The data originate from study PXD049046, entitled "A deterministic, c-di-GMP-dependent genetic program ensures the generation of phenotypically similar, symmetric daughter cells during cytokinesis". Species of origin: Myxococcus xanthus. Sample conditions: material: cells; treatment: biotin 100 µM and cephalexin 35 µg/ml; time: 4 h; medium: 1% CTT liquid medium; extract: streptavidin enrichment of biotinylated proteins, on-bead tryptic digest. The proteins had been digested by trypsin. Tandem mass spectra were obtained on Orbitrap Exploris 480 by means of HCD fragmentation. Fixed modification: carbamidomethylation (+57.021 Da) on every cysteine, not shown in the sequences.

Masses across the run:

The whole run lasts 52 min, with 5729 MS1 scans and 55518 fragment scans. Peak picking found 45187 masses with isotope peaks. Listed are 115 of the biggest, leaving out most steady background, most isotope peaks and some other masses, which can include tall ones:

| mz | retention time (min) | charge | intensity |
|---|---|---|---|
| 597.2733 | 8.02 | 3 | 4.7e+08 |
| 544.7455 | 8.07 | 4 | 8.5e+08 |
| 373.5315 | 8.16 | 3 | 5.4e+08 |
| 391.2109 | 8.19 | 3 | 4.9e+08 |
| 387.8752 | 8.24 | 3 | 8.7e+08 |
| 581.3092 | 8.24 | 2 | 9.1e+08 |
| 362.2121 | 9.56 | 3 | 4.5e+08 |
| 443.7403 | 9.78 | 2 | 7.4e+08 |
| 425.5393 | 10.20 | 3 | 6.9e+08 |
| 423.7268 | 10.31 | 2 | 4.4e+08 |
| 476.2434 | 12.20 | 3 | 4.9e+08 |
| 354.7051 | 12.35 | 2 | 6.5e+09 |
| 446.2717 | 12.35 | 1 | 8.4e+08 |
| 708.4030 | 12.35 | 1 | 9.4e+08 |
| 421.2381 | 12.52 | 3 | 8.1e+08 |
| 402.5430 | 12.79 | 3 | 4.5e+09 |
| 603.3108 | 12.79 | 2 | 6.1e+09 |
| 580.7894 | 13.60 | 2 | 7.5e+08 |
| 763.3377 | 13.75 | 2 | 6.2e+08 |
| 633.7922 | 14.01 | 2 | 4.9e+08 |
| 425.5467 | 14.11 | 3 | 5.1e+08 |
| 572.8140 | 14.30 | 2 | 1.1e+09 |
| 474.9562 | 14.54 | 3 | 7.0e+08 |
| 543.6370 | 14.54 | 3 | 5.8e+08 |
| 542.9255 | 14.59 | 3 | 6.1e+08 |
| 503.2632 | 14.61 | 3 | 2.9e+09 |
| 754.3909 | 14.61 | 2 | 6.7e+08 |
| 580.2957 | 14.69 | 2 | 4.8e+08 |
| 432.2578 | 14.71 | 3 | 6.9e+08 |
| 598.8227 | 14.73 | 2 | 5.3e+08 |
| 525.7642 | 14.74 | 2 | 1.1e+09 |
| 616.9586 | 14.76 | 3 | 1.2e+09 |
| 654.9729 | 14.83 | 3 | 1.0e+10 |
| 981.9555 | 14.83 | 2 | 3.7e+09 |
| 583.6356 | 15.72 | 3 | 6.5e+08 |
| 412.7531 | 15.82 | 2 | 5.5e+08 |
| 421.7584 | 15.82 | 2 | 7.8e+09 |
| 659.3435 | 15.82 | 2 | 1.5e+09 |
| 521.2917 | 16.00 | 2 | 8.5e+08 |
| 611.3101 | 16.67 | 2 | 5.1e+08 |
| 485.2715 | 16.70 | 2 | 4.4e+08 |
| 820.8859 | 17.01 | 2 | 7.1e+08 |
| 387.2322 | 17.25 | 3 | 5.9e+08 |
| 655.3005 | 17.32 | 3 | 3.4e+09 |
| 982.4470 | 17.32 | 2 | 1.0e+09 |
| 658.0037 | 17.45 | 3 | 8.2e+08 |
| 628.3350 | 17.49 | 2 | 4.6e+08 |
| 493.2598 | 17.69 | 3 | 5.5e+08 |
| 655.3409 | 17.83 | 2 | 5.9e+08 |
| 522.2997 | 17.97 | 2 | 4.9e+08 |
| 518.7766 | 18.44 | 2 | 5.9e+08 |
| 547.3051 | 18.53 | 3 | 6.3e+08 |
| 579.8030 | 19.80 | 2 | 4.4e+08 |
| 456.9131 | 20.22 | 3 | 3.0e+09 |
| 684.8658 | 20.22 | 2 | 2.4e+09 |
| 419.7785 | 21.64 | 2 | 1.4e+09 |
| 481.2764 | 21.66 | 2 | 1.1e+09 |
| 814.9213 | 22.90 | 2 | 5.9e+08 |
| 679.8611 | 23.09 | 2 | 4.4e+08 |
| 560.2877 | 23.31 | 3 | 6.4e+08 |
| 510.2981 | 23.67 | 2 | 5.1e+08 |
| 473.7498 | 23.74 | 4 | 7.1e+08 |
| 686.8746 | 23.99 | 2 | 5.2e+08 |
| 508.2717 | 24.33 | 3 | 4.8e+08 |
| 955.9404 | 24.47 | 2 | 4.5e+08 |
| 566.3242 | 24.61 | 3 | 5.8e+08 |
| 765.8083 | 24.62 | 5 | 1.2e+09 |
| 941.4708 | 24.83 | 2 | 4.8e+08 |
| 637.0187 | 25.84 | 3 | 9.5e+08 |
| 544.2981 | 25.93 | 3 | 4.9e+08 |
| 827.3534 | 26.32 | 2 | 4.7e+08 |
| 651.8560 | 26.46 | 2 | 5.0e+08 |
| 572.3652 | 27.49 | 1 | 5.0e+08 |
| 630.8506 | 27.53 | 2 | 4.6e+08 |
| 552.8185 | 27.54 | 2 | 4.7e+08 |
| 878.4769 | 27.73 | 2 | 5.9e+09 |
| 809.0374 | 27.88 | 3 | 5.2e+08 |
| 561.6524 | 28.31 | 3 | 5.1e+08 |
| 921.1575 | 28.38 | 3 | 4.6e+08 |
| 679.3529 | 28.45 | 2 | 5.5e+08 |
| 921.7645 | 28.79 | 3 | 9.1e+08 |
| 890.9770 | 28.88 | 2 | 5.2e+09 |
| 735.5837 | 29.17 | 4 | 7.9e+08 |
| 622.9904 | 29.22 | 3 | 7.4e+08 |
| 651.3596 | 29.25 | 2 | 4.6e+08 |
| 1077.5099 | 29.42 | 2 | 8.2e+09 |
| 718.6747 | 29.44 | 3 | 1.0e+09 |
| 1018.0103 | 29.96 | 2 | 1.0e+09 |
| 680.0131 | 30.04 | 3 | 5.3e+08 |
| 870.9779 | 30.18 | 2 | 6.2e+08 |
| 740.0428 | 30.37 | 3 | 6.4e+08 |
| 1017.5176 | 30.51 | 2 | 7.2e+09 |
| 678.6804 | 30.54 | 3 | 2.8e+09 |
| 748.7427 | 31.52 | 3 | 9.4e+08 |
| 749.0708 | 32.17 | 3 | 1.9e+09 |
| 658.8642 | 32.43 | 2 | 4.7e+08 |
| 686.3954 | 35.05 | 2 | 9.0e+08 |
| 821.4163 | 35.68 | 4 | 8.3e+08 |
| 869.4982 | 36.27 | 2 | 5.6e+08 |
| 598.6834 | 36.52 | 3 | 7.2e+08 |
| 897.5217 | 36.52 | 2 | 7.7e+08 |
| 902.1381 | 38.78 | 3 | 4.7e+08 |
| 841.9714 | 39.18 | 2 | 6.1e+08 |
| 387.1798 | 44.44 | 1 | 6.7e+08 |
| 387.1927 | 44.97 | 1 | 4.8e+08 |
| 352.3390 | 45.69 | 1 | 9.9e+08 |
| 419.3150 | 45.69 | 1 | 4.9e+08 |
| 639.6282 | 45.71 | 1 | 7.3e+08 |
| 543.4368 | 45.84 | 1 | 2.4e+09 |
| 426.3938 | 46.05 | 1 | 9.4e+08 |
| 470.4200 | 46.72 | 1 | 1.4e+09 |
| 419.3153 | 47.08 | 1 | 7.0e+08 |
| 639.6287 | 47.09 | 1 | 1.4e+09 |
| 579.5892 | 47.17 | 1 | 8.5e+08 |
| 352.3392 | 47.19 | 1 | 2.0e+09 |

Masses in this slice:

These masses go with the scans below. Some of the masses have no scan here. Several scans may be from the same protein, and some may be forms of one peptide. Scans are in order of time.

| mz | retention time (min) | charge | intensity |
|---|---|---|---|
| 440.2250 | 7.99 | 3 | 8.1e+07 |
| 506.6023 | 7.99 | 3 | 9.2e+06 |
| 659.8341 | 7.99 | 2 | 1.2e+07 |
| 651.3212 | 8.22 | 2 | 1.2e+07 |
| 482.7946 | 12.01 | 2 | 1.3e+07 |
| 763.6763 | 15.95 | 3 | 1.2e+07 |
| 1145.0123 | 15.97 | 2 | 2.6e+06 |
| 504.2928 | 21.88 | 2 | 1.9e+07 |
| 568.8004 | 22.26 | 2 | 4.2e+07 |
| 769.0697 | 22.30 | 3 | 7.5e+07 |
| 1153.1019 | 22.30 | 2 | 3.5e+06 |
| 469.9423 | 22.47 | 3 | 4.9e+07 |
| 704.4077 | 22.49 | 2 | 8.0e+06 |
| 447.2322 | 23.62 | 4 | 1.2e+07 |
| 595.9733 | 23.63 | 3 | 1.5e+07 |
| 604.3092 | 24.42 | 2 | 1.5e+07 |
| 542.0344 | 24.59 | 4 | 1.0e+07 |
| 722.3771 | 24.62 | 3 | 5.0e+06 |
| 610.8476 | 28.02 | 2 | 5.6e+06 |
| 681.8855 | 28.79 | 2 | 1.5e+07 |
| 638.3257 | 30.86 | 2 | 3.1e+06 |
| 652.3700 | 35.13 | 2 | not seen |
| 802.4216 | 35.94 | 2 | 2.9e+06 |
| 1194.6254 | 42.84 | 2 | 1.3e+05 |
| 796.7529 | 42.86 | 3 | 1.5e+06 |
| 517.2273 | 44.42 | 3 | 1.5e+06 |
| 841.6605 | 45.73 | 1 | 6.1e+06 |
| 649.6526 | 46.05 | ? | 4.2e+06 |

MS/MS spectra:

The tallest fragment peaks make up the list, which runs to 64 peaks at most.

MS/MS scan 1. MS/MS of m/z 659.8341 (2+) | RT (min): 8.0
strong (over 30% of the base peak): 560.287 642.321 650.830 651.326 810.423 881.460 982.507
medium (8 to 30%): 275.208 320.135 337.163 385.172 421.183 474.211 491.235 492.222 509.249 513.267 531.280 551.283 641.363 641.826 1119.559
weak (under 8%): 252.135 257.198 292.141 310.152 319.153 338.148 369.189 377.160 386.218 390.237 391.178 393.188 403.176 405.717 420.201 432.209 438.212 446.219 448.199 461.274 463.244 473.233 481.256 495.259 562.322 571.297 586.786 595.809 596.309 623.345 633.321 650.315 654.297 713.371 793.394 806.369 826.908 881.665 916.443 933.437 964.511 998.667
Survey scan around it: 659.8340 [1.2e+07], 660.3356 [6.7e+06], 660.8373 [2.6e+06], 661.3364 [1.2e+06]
Hits: {"QAHTAPAAGQPNR": "high"}
From: Uncharacterized protein (MXAN_4293, Q1D4F5)
Marked peaks:
  386.218 y3 +PNR
  571.297 y5 +GQ
  713.371 y7 +AA
  810.423 y8 +P
  405.717 y8++
  881.460 y9 +A
  982.507 y10 +T
  1119.559 y11 +H
  560.287 y11++
  595.809 y12++ +A
  337.163 b3 +QAH
  438.212 b4 +T
  509.249 b5 +A
  369.189 y3-NH3
  793.394 y8-NH3
  964.511 y10-H2O
  551.283 y11-H2O++
  319.153 b3-H2O
  320.135 b3-NH3
  420.201 b4-H2O
  421.183 b4-NH3
  491.235 b5-H2O
  492.222 b5-NH3
  916.443 b10-NH3
  481.256 a5
  650.830 prec-H2O++
  651.326 prec-NH3++
  292.141 int AHT-H2O
  310.152 int AHT
  596.309 y12++ isotope

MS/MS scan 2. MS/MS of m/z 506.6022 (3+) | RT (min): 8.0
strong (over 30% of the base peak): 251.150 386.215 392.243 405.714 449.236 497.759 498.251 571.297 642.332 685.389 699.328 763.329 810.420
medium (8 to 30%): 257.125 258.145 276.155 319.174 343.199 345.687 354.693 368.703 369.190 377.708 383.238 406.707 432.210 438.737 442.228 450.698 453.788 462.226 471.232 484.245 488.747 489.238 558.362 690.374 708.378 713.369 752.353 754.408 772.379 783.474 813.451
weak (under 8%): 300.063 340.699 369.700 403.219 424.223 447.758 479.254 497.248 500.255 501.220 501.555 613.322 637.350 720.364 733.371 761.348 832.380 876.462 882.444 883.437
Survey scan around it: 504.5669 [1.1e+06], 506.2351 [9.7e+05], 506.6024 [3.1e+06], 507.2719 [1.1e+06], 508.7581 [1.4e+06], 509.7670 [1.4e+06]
Compared with scan 1, the neutral mass is about 199.13 Da heavier. The peaks in common include scan 1's y3, y5, y7, y8 and y8++. Moved by the same mass: that scan's b5 to 708.378 (b7 here).
Hits: {"AKQAHTAPAAGQPNR": "fairly high"}
From: Uncharacterized protein (MXAN_4293, Q1D4F5)
Marked peaks:
  386.215 y3 +PNR
  571.297 y5 +GQ
  642.332 y6 +A
  713.369 y7 +A
  810.420 y8 +P
  405.714 y8++
  319.174 b6++
  708.378 b7 +A
  354.693 b7++
  403.219 b8++ +P
  876.462 b9 +A
  438.737 b9++
  369.190 y3-NH3
  497.248 y4-NH3
  690.374 b7-H2O
  345.687 b7-H2O++
  257.125 int AGQ

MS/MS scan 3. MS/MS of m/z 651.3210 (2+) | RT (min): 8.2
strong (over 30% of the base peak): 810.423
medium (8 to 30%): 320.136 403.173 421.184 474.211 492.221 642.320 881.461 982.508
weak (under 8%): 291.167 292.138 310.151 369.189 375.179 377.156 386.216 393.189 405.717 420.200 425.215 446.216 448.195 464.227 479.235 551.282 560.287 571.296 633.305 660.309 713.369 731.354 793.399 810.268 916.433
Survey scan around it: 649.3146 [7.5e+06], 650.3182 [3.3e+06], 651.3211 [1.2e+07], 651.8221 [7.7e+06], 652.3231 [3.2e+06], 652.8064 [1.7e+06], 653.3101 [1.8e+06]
Relative to scan 1, this peptide measures about 17.03 Da lighter. Shared peaks include that scan's y3, y5, y7, y8, y8++, y9, y10 and y11++. Shifted by that mass: scan 1's b3 to 320.136, b4 to 421.184, b5 to 492.221.
Hits: {"[Gln->pyro-Glu]-QAHTAPAAGQPNR": "high"}
From: Uncharacterized protein (MXAN_4293, Q1D4F5)
Marked peaks:
  386.216 y3 +PNR
  571.296 y5 +GQ
  713.369 y7 +AA
  810.423 y8 +P
  405.717 y8++
  881.461 y9 +A
  982.508 y10 +T
  560.287 y11++ +H
  320.136 b3 +[Gln->pyro-Glu]-QAH
  421.184 b4 +T
  492.221 b5 +A
  660.309 b7 +PA
  731.354 b8 +A
  916.433 b10 +GQ
  369.189 y3-NH3
  793.399 y8-NH3
  551.282 y11-H2O++
  403.173 b4-H2O
  474.211 b5-H2O
  292.138 a3
  393.189 a4
  464.227 a5
  310.151 int AHT
  425.215 int PAAGQ

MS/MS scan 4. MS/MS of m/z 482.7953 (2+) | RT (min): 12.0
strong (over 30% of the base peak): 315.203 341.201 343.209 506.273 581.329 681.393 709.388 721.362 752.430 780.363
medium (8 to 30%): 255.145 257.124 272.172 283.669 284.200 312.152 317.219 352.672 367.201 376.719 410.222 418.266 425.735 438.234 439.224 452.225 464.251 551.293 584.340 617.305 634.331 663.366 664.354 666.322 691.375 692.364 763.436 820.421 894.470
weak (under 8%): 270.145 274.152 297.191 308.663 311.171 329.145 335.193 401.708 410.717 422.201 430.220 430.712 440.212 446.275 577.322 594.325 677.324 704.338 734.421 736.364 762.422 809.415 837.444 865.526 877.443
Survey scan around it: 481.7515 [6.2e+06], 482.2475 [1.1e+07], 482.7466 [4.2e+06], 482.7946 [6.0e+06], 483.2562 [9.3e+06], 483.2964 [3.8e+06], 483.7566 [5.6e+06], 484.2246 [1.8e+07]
Hits: {"VIAPTPAPAK": "high"}
From: ATP-dependent Clp protease proteolytic subunit 2 (clpP2, O30612)
Marked peaks:
  315.203 y3 +PAK
  584.340 y6 +TPA
  681.393 y7 +P
  341.201 y7++
  752.430 y8 +A
  376.719 y8++
  284.200 b3 +VIA
  297.191 y3-H2O
  283.669 y6-H2O++
  734.421 y8-H2O
  270.145 int APT
  367.201 int APTP
  464.251 int PTPAP
Looks chimeric with: AGQQYTLGK [z=2] - b3 257.124, y3 317.219, y4 418.266, y5 581.329, y6 709.388, y7 837.444, y8 894.470

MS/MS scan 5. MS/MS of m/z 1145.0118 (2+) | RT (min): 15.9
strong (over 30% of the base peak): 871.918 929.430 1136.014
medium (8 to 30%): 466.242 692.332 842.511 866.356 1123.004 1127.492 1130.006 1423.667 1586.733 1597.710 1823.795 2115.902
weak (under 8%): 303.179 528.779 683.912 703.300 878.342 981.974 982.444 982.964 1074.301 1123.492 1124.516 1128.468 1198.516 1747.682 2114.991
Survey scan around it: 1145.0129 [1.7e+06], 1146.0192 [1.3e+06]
Hits: {"STQDDRYPQGSFGASPEYGAR": "fairly high"}
From: Uncharacterized protein (MXAN_4293, Q1D4F5)
Marked peaks:
  303.179 y3 +GAR
  466.242 y4 +Y
  692.332 y6 +PE
  1423.667 y14
  1586.733 y15 +Y
  871.918 y16++ +R
  929.430 y17++ +D
  703.300 b6
  866.356 b7 +Y
  1597.710 b15
  1823.795 b17 +PE
  1124.516 y11-NH3
  1136.014 prec-H2O++

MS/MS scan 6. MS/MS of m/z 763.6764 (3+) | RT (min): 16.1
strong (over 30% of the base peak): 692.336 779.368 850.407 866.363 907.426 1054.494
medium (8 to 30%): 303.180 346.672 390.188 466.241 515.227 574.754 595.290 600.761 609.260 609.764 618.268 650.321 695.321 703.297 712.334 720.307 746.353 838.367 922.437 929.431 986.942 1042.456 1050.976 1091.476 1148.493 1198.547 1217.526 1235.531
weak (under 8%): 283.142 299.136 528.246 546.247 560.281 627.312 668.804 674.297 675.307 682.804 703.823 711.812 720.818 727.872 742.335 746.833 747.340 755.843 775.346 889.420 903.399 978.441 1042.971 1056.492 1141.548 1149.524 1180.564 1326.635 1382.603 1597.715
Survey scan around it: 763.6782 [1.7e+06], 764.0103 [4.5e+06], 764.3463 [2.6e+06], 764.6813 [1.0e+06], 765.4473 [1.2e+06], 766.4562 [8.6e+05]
The same neutral mass as scan 5, in a different charge state and at about the same time. Shared peaks include scan 5's b6, b7, y3, y4, y6 and y17++.
Hits: {"STQDDRYPQGSFGASPEYGAR": "high"}
From: Uncharacterized protein (MXAN_4293, Q1D4F5)
Marked peaks:
  303.180 y3 +GAR
  466.241 y4 +Y
  595.290 y5 +E
  692.336 y6 +P
  346.672 y6++
  779.368 y7 +S
  390.188 y7++
  850.407 y8 +A
  907.426 y9 +G
  1054.494 y10 +F
  1198.547 y12 +GS
  712.334 y14++ +PQ
  929.431 y17++ +DRY
  986.942 y18++ +D
  1050.976 y19++ +Q
  703.297 b6
  866.363 b7 +Y
  1091.476 b9 +PQ
  546.247 b9++
  1148.493 b10 +G
  574.754 b10++
  1235.531 b11 +S
  618.268 b11++
  1382.603 b12 +F
  720.307 b13++ +G
  755.843 b14++ +A
  675.307 y6-NH3
  889.420 y9-H2O
  703.823 y14-NH3++
  978.441 y18-NH3++
  1042.456 y19-NH3++
  299.136 b3-H2O
  1217.526 b11-H2O
  609.260 b11-H2O++
  609.764 b11-NH3++
  682.804 b12-H2O++
  746.833 b14-H2O++
  903.399 b17-H2O++
  838.367 a7
  283.142 int PQG
  747.340 b14-H2O++ isotope

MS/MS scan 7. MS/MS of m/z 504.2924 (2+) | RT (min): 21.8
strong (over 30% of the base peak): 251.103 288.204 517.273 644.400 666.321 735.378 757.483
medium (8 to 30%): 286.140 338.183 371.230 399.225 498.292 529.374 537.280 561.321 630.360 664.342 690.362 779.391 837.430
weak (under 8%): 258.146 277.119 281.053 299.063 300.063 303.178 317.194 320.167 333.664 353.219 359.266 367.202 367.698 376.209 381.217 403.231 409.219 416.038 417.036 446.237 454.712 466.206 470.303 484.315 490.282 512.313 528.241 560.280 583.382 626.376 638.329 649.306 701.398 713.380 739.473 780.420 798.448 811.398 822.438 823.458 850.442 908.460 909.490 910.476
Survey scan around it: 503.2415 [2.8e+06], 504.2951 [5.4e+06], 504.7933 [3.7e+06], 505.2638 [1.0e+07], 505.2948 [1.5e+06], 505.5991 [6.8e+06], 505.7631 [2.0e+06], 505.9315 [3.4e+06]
Hits: {"SYIN[Deamidated]GLIVK": "high"}
From: ATP-dependent Clp protease proteolytic subunit 2 (clpP2, O30612)
Marked peaks:
  359.266 y3 +IVK
  529.374 y5 +GL
  644.400 y6 +N[Deamidated]
  757.483 y7 +I
  251.103 b2 +SY
  286.140 int IN[Deamidated]G
  399.225 int IN[Deamidated]GL

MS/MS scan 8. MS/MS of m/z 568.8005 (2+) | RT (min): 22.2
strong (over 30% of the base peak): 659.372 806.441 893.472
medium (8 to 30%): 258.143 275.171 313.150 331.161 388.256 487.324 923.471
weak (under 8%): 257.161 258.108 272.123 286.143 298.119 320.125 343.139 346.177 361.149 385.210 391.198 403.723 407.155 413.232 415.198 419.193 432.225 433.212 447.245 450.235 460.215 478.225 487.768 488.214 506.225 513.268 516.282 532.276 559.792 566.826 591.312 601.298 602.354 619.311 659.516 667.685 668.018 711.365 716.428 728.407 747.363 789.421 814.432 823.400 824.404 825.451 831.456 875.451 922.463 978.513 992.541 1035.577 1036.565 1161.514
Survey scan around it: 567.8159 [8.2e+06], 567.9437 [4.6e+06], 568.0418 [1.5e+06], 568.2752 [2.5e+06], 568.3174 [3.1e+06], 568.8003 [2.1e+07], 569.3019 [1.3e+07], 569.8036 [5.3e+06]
Hits: {"SGVSFGDVLQK": "medium", "SGVSFGDVIQK": "very low"}
From: Uncharacterized protein (MXAN_4293, Q1D4F5)
Marked peaks for the first candidate:
  275.171 y2 +QK
  388.256 y3 +L
  487.324 y4 +V
  602.354 y5 +D
  659.372 y6 +G
  806.441 y7 +F
  403.723 y7++
  893.472 y8 +S
  447.245 y8++
  992.541 y9 +V
  331.161 b4
  478.225 b5 +F
  257.161 y2-H2O
  258.143 y2-NH3
  789.421 y7-NH3
  487.768 y9-H2O++
  516.282 y10-H2O++
  313.150 b4-H2O
  460.215 b5-H2O
  450.235 a5
  559.792 prec-H2O++
  272.123 int GDV
  320.125 int FGD
  385.210 int GDVL
  391.198 int GVSF
  407.155 int SFGD
  419.193 int FGDV

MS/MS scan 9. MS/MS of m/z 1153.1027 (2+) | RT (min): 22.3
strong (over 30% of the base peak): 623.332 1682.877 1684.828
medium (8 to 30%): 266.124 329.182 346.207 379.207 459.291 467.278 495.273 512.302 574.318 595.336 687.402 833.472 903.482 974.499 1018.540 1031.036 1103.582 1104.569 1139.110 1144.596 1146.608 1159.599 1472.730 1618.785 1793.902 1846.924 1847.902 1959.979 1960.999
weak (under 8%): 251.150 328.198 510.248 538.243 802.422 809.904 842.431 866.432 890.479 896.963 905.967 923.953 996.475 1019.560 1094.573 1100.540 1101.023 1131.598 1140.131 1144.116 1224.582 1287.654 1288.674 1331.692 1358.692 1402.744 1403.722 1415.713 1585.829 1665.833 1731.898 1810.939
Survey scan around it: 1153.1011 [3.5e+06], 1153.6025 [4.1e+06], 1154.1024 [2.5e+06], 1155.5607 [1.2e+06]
Hits: {"IMIHQPLGGAQGQATDIDIQAK": "high"}
From: ATP-dependent Clp protease proteolytic subunit 2 (clpP2, O30612)
Marked peaks:
  346.207 y3 +QAK
  459.291 y4 +I
  574.318 y5 +D
  687.402 y6 +I
  802.422 y7 +D
  903.482 y8 +T
  974.499 y9 +A
  1159.599 y11 +GQ
  1287.654 y12 +Q
  1358.692 y13 +A
  1415.713 y14 +G
  1472.730 y15 +G
  1585.829 y16 +L
  1682.877 y17 +P
  1810.939 y18 +Q
  905.967 y18++
  1031.036 y20++ +IH
  495.273 b4
  623.332 b5 +Q
  833.472 b7 +PL
  890.479 b8 +G
  1018.540 b10 +GA
  1146.608 b11 +Q
  1331.692 b13 +GQ
  1402.744 b14 +A
  1618.785 b16 +TD
  809.904 b16++
  1731.898 b17 +I
  866.432 b17++
  1846.924 b18 +D
  923.953 b18++
  1959.979 b19 +I
  328.198 y3-H2O
  329.182 y3-NH3
  1665.833 y17-NH3
  1793.902 y18-NH3
  896.963 y18-H2O++
  467.278 a4
  595.336 a5
  1144.116 prec-H2O++
  1144.596 prec-NH3++
  251.150 int IH
  266.124 int HQ
  379.207 int IHQ
  510.248 int MIHQ

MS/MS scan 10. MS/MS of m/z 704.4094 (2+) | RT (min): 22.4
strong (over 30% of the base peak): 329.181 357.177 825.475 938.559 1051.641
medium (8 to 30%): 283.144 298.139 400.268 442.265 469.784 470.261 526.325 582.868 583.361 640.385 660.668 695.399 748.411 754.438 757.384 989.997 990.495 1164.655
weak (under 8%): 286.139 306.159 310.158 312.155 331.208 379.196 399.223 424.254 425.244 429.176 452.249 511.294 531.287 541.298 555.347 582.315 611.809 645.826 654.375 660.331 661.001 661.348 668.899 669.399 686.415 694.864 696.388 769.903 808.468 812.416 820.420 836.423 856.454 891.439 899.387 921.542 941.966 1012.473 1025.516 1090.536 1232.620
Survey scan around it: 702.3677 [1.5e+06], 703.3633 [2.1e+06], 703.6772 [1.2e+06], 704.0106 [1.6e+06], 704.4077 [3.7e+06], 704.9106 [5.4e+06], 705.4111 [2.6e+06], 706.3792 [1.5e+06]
Hits: {"AGDLILAK[Biotin]RPK": "fairly high"}
From: Uncharacterized protein (MXAN_4293, Q1D4F5)
Marked peaks:
  400.268 y3 +RPK
  754.438 y4 +K[Biotin]
  825.475 y5 +A
  938.559 y6 +L
  469.784 y6++
  1051.641 y7 +I
  526.325 y7++
  582.868 y8++ +L
  640.385 y9++ +D
  357.177 b4
  470.261 b5 +I
  654.375 b7 +LA
  1164.655 b9 +K[Biotin]R
  921.542 y6-NH3
  452.249 b5-H2O
  329.181 a4
  442.265 a5
  695.399 prec-H2O++
  286.139 int GDL
  399.223 int GDLI
  582.315 int AK[Biotin]R

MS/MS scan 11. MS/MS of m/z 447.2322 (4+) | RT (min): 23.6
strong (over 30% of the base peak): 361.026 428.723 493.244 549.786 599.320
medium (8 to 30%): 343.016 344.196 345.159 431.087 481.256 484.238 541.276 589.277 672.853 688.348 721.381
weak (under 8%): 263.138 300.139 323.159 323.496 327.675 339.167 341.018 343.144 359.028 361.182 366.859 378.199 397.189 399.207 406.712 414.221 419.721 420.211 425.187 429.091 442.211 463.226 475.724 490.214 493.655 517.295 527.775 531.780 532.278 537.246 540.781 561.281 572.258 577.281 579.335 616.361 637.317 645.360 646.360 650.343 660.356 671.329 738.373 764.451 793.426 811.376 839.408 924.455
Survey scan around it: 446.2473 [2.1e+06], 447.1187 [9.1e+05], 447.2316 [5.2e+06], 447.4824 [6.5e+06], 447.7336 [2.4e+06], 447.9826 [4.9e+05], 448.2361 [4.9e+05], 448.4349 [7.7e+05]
Hits: {"MNVPFVIETTHRGER": "high"}
From: ATP-dependent Clp protease proteolytic subunit 2 (clpP2, O30612)
Marked peaks:
  361.182 y3 +GER
  327.675 y5++ +HR
  378.199 y6++ +T
  428.723 y7++ +T
  493.244 y8++ +E
  549.786 y9++ +I
  366.859 y9+++
  599.320 y10++ +V
  672.853 y11++ +F
  721.381 y12++ +P
  481.256 y12+++
  345.159 b3 +MNV
  442.211 b4 +P
  589.277 b5 +F
  688.348 b6 +V
  637.317 y5-NH3
  839.408 y7-NH3
  419.721 y7-H2O++
  420.211 y7-NH3++
  484.238 y8-H2O++
  540.781 y9-H2O++
  541.276 y9-NH3++
  425.187 b4-NH3
  572.258 b5-NH3
  561.281 a5
  660.356 a6
  344.196 int VPF

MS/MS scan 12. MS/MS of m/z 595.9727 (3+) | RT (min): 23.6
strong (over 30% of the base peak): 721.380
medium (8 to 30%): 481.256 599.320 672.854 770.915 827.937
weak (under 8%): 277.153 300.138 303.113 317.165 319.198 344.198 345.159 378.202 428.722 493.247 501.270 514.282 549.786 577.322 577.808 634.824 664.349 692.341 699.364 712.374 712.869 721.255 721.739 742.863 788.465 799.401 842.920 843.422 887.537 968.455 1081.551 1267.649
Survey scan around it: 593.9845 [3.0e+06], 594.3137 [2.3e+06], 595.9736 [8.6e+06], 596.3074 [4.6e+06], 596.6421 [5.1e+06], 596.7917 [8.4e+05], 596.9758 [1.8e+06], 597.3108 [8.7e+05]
The same neutral mass as scan 11, at another charge and at about the same time. Shared peaks include that scan's y6++, y7++, y8++, y9++, y10++, y11++, y12++ and y12+++.
Hits: {"MNVPFVIETTHRGER": "high"}
From: ATP-dependent Clp protease proteolytic subunit 2 (clpP2, O30612)
Marked peaks:
  378.202 y6++
  428.722 y7++ +T
  493.247 y8++ +E
  549.786 y9++ +I
  599.320 y10++ +V
  672.854 y11++ +F
  721.380 y12++ +P
  481.256 y12+++
  770.915 y13++ +V
  514.282 y13+++
  827.937 y14++ +N
  345.159 b3 +MNV
  968.455 y8-NH3
  712.374 y12-H2O++
  712.869 y12-NH3++
  317.165 a3
  344.198 int VPF

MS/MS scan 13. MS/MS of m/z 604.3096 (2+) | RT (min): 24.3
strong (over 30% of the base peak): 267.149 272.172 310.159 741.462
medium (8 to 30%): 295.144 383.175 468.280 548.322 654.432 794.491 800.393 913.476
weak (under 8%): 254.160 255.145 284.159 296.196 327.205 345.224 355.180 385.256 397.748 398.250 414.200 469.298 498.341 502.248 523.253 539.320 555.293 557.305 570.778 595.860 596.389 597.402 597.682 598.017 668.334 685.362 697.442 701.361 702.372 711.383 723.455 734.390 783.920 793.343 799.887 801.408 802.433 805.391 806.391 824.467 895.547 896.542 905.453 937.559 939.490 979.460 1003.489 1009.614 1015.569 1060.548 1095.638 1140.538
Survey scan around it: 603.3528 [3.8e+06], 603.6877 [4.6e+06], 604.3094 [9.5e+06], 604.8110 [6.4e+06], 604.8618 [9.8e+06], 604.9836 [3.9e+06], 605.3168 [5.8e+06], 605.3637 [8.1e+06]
Hits: {"FFIDQGIDPR": "high"}
From: Uncharacterized protein (MXAN_4430, Q1D422)
Marked peaks:
  272.172 y2 +PR
  557.305 y5 +GID
  685.362 y6 +Q
  800.393 y7 +D
  913.476 y8 +I
  1060.548 y9 +F
  295.144 b2 +FF
  523.253 b4 +ID
  254.160 y2-H2O
  255.145 y2-NH3
  668.334 y6-NH3
  267.149 a2
  414.200 int IDQG

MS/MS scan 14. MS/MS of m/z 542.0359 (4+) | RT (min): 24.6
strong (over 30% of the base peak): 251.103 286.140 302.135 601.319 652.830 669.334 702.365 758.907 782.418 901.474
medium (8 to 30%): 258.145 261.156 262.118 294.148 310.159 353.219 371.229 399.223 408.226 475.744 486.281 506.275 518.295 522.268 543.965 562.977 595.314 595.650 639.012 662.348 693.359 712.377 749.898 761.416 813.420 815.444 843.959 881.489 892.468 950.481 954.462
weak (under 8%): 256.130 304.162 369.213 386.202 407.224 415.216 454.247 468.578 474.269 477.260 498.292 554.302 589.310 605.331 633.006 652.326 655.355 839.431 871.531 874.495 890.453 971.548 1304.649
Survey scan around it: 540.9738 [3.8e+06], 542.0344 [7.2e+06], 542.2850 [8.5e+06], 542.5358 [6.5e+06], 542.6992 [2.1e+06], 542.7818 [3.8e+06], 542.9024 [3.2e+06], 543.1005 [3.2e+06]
Hits: {"SYIN[Deamidated]GLIVK[Biotin]HTGHTIER": "fairly high"}
From: ATP-dependent Clp protease proteolytic subunit 2 (clpP2, O30612)
Marked peaks:
  304.162 y2 +ER
  518.295 y4 +TI
  655.355 y5 +H
  712.377 y6 +G
  813.420 y7 +T
  950.481 y8 +H
  475.744 y8++
  1304.649 y9 +K[Biotin]
  652.830 y9++
  702.365 y10++ +V
  468.578 y10+++
  758.907 y11++ +I
  506.275 y11+++
  815.444 y12++ +L
  543.965 y12+++
  843.959 y13++ +G
  562.977 y13+++
  901.474 y14++ +N[Deamidated]
  601.319 y14+++
  639.012 y15+++ +I
  251.103 b2 +SY
  749.898 y11-H2O++
  892.468 y14-H2O++
  286.140 int IN[Deamidated]G
  399.223 int IN[Deamidated]GL
  454.247 int VK[Biotin]

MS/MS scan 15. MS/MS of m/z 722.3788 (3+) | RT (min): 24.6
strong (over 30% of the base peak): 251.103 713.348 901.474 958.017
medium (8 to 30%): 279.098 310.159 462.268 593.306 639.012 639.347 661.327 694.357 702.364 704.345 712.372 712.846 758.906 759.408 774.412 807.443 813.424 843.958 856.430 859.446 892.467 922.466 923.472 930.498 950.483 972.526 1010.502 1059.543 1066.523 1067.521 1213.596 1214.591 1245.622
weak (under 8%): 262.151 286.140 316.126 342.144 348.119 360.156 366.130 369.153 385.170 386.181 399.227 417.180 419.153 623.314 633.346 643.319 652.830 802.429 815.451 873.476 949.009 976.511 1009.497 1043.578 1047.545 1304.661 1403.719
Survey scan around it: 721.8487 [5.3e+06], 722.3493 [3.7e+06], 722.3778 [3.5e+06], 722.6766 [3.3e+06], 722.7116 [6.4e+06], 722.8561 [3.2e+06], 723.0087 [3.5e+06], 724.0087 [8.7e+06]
The same neutral mass as scan 14, at another charge and at about the same time. Recurring here: scan 14's y9, y9++, y10++, y11++, y12++, y13++, y14++ and y15+++.
Hits: {"SYIN[Deamidated]GLIVK[Biotin]HTGHTIER": "fairly high"}
From: ATP-dependent Clp protease proteolytic subunit 2 (clpP2, O30612)
Marked peaks:
  712.372 y6
  813.424 y7 +T
  950.483 y8 +H
  1304.661 y9 +K[Biotin]
  652.830 y9++
  1403.719 y10 +V
  702.364 y10++
  758.906 y11++ +I
  815.451 y12++ +L
  843.958 y13++ +G
  901.474 y14++ +N[Deamidated]
  958.017 y15++ +I
  639.012 y15+++
  251.103 b2 +SY
  694.357 y6-H2O
  892.467 y14-H2O++
  949.009 y15-H2O++
  286.140 int IN[Deamidated]G
  399.227 int IN[Deamidated]GL
  639.347 y15+++ isotope
  759.408 y11++ isotope

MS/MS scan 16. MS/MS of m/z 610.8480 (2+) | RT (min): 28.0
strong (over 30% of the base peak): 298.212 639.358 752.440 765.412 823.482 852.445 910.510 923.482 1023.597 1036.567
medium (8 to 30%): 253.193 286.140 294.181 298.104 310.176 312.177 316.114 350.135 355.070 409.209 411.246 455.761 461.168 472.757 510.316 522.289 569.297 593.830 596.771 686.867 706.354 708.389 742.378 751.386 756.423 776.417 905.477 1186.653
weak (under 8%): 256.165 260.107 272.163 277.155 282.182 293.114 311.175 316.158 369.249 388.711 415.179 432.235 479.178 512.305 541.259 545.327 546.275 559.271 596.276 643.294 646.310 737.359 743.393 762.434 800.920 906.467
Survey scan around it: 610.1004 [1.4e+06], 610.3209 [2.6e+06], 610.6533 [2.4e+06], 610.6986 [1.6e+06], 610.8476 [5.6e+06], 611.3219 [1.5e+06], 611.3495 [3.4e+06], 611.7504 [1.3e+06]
Hits: {"ALLASGVSLDFK": "high"}
From: Uncharacterized protein (MXAN_4430, Q1D422)
Marked peaks:
  294.181 y2 +FK
  409.209 y3 +D
  522.289 y4 +L
  708.389 y6 +VS
  765.412 y7 +G
  852.445 y8 +S
  923.482 y9 +A
  1036.567 y10 +L
  298.212 b3 +ALL
  369.249 b4 +A
  277.155 y2-NH3
  905.477 y9-H2O
Looks chimeric with: EVVEGEYLSALEVVHR [z=3] - y2 312.177, y3 411.246, y4 510.316, y5 639.358, b6 643.294, y6 752.440, y7 823.482, y8 910.510, y9 1023.597, y10 1186.653

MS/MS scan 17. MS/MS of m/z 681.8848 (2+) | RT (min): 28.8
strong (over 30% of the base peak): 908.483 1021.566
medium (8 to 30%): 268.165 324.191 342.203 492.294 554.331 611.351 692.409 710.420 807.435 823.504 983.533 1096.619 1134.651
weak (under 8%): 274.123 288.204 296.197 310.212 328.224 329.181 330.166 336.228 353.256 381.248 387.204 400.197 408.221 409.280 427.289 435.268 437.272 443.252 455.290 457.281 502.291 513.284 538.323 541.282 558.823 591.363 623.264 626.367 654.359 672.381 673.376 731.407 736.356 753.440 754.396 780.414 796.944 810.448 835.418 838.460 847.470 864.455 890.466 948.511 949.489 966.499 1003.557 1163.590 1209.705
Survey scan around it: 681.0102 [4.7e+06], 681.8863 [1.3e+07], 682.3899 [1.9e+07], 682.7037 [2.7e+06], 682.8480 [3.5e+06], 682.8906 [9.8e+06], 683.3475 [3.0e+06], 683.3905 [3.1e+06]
Hits: {"EVIITDTVGFIR": "high"}
From: GTPase HflX (hflX, A0AAE6FX16)
Marked peaks:
  288.204 y2 +IR
  435.268 y3 +F
  492.294 y4 +G
  591.363 y5 +V
  692.409 y6 +T
  807.435 y7 +D
  908.483 y8 +T
  1021.566 y9 +I
  1134.651 y10 +I
  342.203 b3 +EVI
  455.290 b4 +I
  890.466 y8-H2O
  1003.557 y9-H2O
  558.823 y10-H2O++
  324.191 b3-H2O
  437.272 b4-H2O
  538.323 b5-H2O
  754.396 b7-H2O
  427.289 a4
  673.376 prec-NH3++
  310.212 int IIT-H2O
  328.224 int IIT
  330.166 int ITD
  443.252 int IITD
Looks chimeric with: GPILCLVGPPGVGK [z=2] - b3 268.165, b4 381.248, b5 541.282, y6 554.331, y7 611.351, b6 654.359, y8 710.420, y9 823.504, y10 983.533, y11 1096.619, y12 1209.705

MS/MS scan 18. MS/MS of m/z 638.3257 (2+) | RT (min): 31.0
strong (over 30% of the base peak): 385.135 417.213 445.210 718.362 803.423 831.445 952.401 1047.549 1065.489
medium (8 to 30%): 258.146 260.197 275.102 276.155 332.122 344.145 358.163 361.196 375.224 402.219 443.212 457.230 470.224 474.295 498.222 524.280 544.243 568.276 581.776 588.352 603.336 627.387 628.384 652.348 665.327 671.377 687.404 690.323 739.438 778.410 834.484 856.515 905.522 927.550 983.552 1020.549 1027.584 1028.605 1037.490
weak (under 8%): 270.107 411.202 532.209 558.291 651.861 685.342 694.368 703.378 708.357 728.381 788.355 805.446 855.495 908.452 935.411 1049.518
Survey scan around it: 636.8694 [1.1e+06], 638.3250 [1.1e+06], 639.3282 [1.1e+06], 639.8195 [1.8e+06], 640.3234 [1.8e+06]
Hits: {"[Gln->pyro-Glu]-QYGLIDEVVEK": "high"}
From: ATP-dependent Clp protease proteolytic subunit 2 (clpP2, O30612)
Marked peaks:
  276.155 y2 +EK
  375.224 y3 +V
  474.295 y4 +V
  603.336 y5 +E
  718.362 y6 +D
  831.445 y7 +I
  275.102 b2 +[Gln->pyro-Glu]-QY
  332.122 b3 +G
  445.210 b4 +L
  558.291 b5 +I
  258.146 y2-H2O
  983.552 y9-H2O
  417.213 a4
  344.145 int DEV
  358.163 int IDE
  443.212 int DEVV
  457.230 int IDEV

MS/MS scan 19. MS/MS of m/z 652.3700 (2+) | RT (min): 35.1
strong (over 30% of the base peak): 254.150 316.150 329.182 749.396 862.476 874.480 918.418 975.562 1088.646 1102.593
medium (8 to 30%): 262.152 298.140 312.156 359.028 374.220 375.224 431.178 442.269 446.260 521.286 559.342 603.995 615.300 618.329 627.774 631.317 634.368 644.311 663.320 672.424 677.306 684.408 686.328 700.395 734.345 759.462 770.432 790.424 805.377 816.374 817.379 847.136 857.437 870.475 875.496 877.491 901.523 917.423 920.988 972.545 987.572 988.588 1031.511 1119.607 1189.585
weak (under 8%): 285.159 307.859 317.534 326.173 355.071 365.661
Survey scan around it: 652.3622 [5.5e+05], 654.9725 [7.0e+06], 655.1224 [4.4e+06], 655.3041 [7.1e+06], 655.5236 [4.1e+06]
Hits: {"SQLILDIFAQR": "high"}
From: GTPase HflX (hflX, A0AAE6FX16)
Marked peaks:
  374.220 y3 +AQR
  521.286 y4 +F
  634.368 y5 +I
  749.396 y6 +D
  862.476 y7 +L
  975.562 y8 +I
  1088.646 y9 +L
  329.182 b3 +SQL
  442.269 b4 +I
  312.156 b3-NH3
Looks chimeric with: SLDLDSIIAEVK [z=2] - b3 316.150, y3 375.224, y4 446.260, y5 559.342, y7 759.462, y9 987.572

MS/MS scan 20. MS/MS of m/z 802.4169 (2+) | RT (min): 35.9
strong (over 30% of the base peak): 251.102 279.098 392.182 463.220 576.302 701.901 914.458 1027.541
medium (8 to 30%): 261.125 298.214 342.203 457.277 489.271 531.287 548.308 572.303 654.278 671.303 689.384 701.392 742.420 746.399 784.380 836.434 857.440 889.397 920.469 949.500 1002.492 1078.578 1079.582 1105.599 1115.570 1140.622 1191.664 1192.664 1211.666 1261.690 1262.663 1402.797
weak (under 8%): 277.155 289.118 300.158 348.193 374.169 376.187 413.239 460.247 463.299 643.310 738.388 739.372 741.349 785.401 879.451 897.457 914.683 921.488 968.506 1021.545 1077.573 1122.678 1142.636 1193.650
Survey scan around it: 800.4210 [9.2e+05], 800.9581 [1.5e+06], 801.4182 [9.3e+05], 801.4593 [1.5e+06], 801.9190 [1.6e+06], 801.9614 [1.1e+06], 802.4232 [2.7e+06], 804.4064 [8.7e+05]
Hits: {"DYLALIGDAVDNVPK at M+1": "fairly high"}
From: DNA polymerase I (polA, Q1D7R1)
Marked peaks:
  457.277 y4
  572.303 y5 +D
  857.440 y8 +DAV
  914.458 y9 +G
  1027.541 y10 +I
  1140.622 y11 +L
  1211.666 y12 +A
  279.098 b2 +DY
  392.182 b3 +L
  463.220 b4 +A
  576.302 b5 +L
  689.384 b6 +I
  746.399 b7 +G
  1193.650 y12-H2O
  374.169 b3-H2O
  251.102 a2
  548.308 a5
  277.155 int YL
  298.214 int LAL
  348.193 int YLA

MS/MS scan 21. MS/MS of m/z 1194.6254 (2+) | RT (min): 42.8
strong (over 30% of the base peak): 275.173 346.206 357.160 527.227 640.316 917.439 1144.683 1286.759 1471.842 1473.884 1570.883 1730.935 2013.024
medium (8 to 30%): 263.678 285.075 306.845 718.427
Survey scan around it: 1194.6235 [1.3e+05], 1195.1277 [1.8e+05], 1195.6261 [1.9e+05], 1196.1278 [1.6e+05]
Hits: {"CPVSTICVGQAASMGALLLLAGAK": "fairly high"}
From: ATP-dependent Clp protease proteolytic subunit 2 (clpP2, O30612)
Marked peaks:
  275.173 y3 +GAK
  346.206 y4 +A
  1144.683 y12
  1286.759 y14 +AA
  1471.842 y16 +GQ
  1570.883 y17 +V
  1730.935 y18 +C
  357.160 b3 +CPV
  917.439 b8
  527.227 b5-H2O
  640.316 b6-H2O

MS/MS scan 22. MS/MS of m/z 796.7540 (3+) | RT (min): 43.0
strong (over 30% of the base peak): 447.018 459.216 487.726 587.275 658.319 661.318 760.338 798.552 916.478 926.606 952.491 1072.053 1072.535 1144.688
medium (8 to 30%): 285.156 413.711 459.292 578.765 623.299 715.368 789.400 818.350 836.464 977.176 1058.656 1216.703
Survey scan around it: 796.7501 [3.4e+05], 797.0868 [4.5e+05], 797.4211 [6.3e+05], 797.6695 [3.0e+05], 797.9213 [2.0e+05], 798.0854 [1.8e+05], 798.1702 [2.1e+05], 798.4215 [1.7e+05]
Hits: {"CPVSTICVGQAASMGALLLLAGAK": "fairly high"}
From: ATP-dependent Clp protease proteolytic subunit 2 (clpP2, O30612)
Marked peaks:
  459.292 y5
  798.552 y8 +LLL
  926.606 y10 +GA
  1144.688 y12 +SM
  658.319 b6
  818.350 b7 +C
  285.156 int VGQ

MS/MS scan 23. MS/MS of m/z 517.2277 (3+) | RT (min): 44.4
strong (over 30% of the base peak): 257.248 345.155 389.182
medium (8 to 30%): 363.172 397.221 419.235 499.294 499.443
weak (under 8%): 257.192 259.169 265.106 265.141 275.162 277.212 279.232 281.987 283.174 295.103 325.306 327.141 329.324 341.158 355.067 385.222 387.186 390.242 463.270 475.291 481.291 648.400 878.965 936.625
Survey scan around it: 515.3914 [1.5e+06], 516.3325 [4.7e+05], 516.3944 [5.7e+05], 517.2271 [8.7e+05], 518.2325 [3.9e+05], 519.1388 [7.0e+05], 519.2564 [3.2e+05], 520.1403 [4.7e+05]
Hits: not identified

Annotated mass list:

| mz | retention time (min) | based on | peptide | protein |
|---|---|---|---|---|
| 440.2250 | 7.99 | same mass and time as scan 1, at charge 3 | QAHTAPAAGQPNR | Uncharacterized protein (Q1D4F5) |
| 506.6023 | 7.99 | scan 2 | AKQAHTAPAAGQPNR | Uncharacterized protein (Q1D4F5) |
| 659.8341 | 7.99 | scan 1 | QAHTAPAAGQPNR | Uncharacterized protein (Q1D4F5) |
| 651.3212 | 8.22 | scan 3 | [Gln->pyro-Glu]-QAHTAPAAGQPNR | Uncharacterized protein (Q1D4F5) |
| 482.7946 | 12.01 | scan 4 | VIAPTPAPAK | clpP2 |
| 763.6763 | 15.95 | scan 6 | STQDDRYPQGSFGASPEYGAR | Uncharacterized protein (Q1D4F5) |
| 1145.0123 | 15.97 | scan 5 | STQDDRYPQGSFGASPEYGAR | Uncharacterized protein (Q1D4F5) |
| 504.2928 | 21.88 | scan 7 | SYIN[Deamidated]GLIVK | clpP2 |
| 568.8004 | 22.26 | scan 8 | SGVSFGDVLQK (I or L uncertain) | Uncharacterized protein (Q1D4F5) |
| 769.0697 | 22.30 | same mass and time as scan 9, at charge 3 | IMIHQPLGGAQGQATDIDIQAK | clpP2 |
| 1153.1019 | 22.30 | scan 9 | IMIHQPLGGAQGQATDIDIQAK | clpP2 |
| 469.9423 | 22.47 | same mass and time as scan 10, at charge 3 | AGDLILAK[Biotin]RPK | Uncharacterized protein (Q1D4F5) |
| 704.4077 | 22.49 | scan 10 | AGDLILAK[Biotin]RPK | Uncharacterized protein (Q1D4F5) |
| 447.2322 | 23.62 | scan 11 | MNVPFVIETTHRGER | clpP2 |
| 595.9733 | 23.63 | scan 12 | MNVPFVIETTHRGER | clpP2 |
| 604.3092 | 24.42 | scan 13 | FFIDQGIDPR | Uncharacterized protein (Q1D422) |
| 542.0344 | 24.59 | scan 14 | SYIN[Deamidated]GLIVK[Biotin]HTGHTIER | clpP2 |
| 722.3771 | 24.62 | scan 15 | SYIN[Deamidated]GLIVK[Biotin]HTGHTIER | clpP2 |
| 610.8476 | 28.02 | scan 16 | ALLASGVSLDFK | Uncharacterized protein (Q1D422) |
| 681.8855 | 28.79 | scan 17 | EVIITDTVGFIR | hflX |
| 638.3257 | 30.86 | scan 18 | [Gln->pyro-Glu]-QYGLIDEVVEK | clpP2 |
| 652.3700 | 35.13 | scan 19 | SQLILDIFAQR | hflX |
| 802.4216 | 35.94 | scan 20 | DYLALIGDAVDNVPK at M+1 | polA |
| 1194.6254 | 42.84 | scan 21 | CPVSTICVGQAASMGALLLLAGAK | clpP2 |
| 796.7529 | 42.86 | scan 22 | CPVSTICVGQAASMGALLLLAGAK | clpP2 |
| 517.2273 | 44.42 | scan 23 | unlabelled | - |
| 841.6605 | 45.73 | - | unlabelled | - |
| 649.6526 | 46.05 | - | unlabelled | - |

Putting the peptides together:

- Scans 1, 2, 3, 5, 6, 8 and 10: 5 peptides of Uncharacterized protein (MXAN_4293, Q1D4F5). These scans cover residues 3-23 and 75-111 of its 157 residues.
- Scans 4, 7, 9, 11, 12, 14, 15, 18, 21 and 22: 7 peptides of ATP-dependent Clp protease proteolytic subunit 2 (clpP2, O30612). These scans cover residues 1-15, 85-108, 119-140, 147-163, 181-191 and 194-203 of its 203 residues.
- Scans 13 and 16: 2 peptides of Uncharacterized protein (MXAN_4430, Q1D422). These scans cover residues 54-65 and 119-128 of its 367 residues.
- Scans 17 and 19: 2 peptides of GTPase HflX (hflX, A0AAE6FX16). These scans cover residues 292-302 and 434-445 of its 558 residues.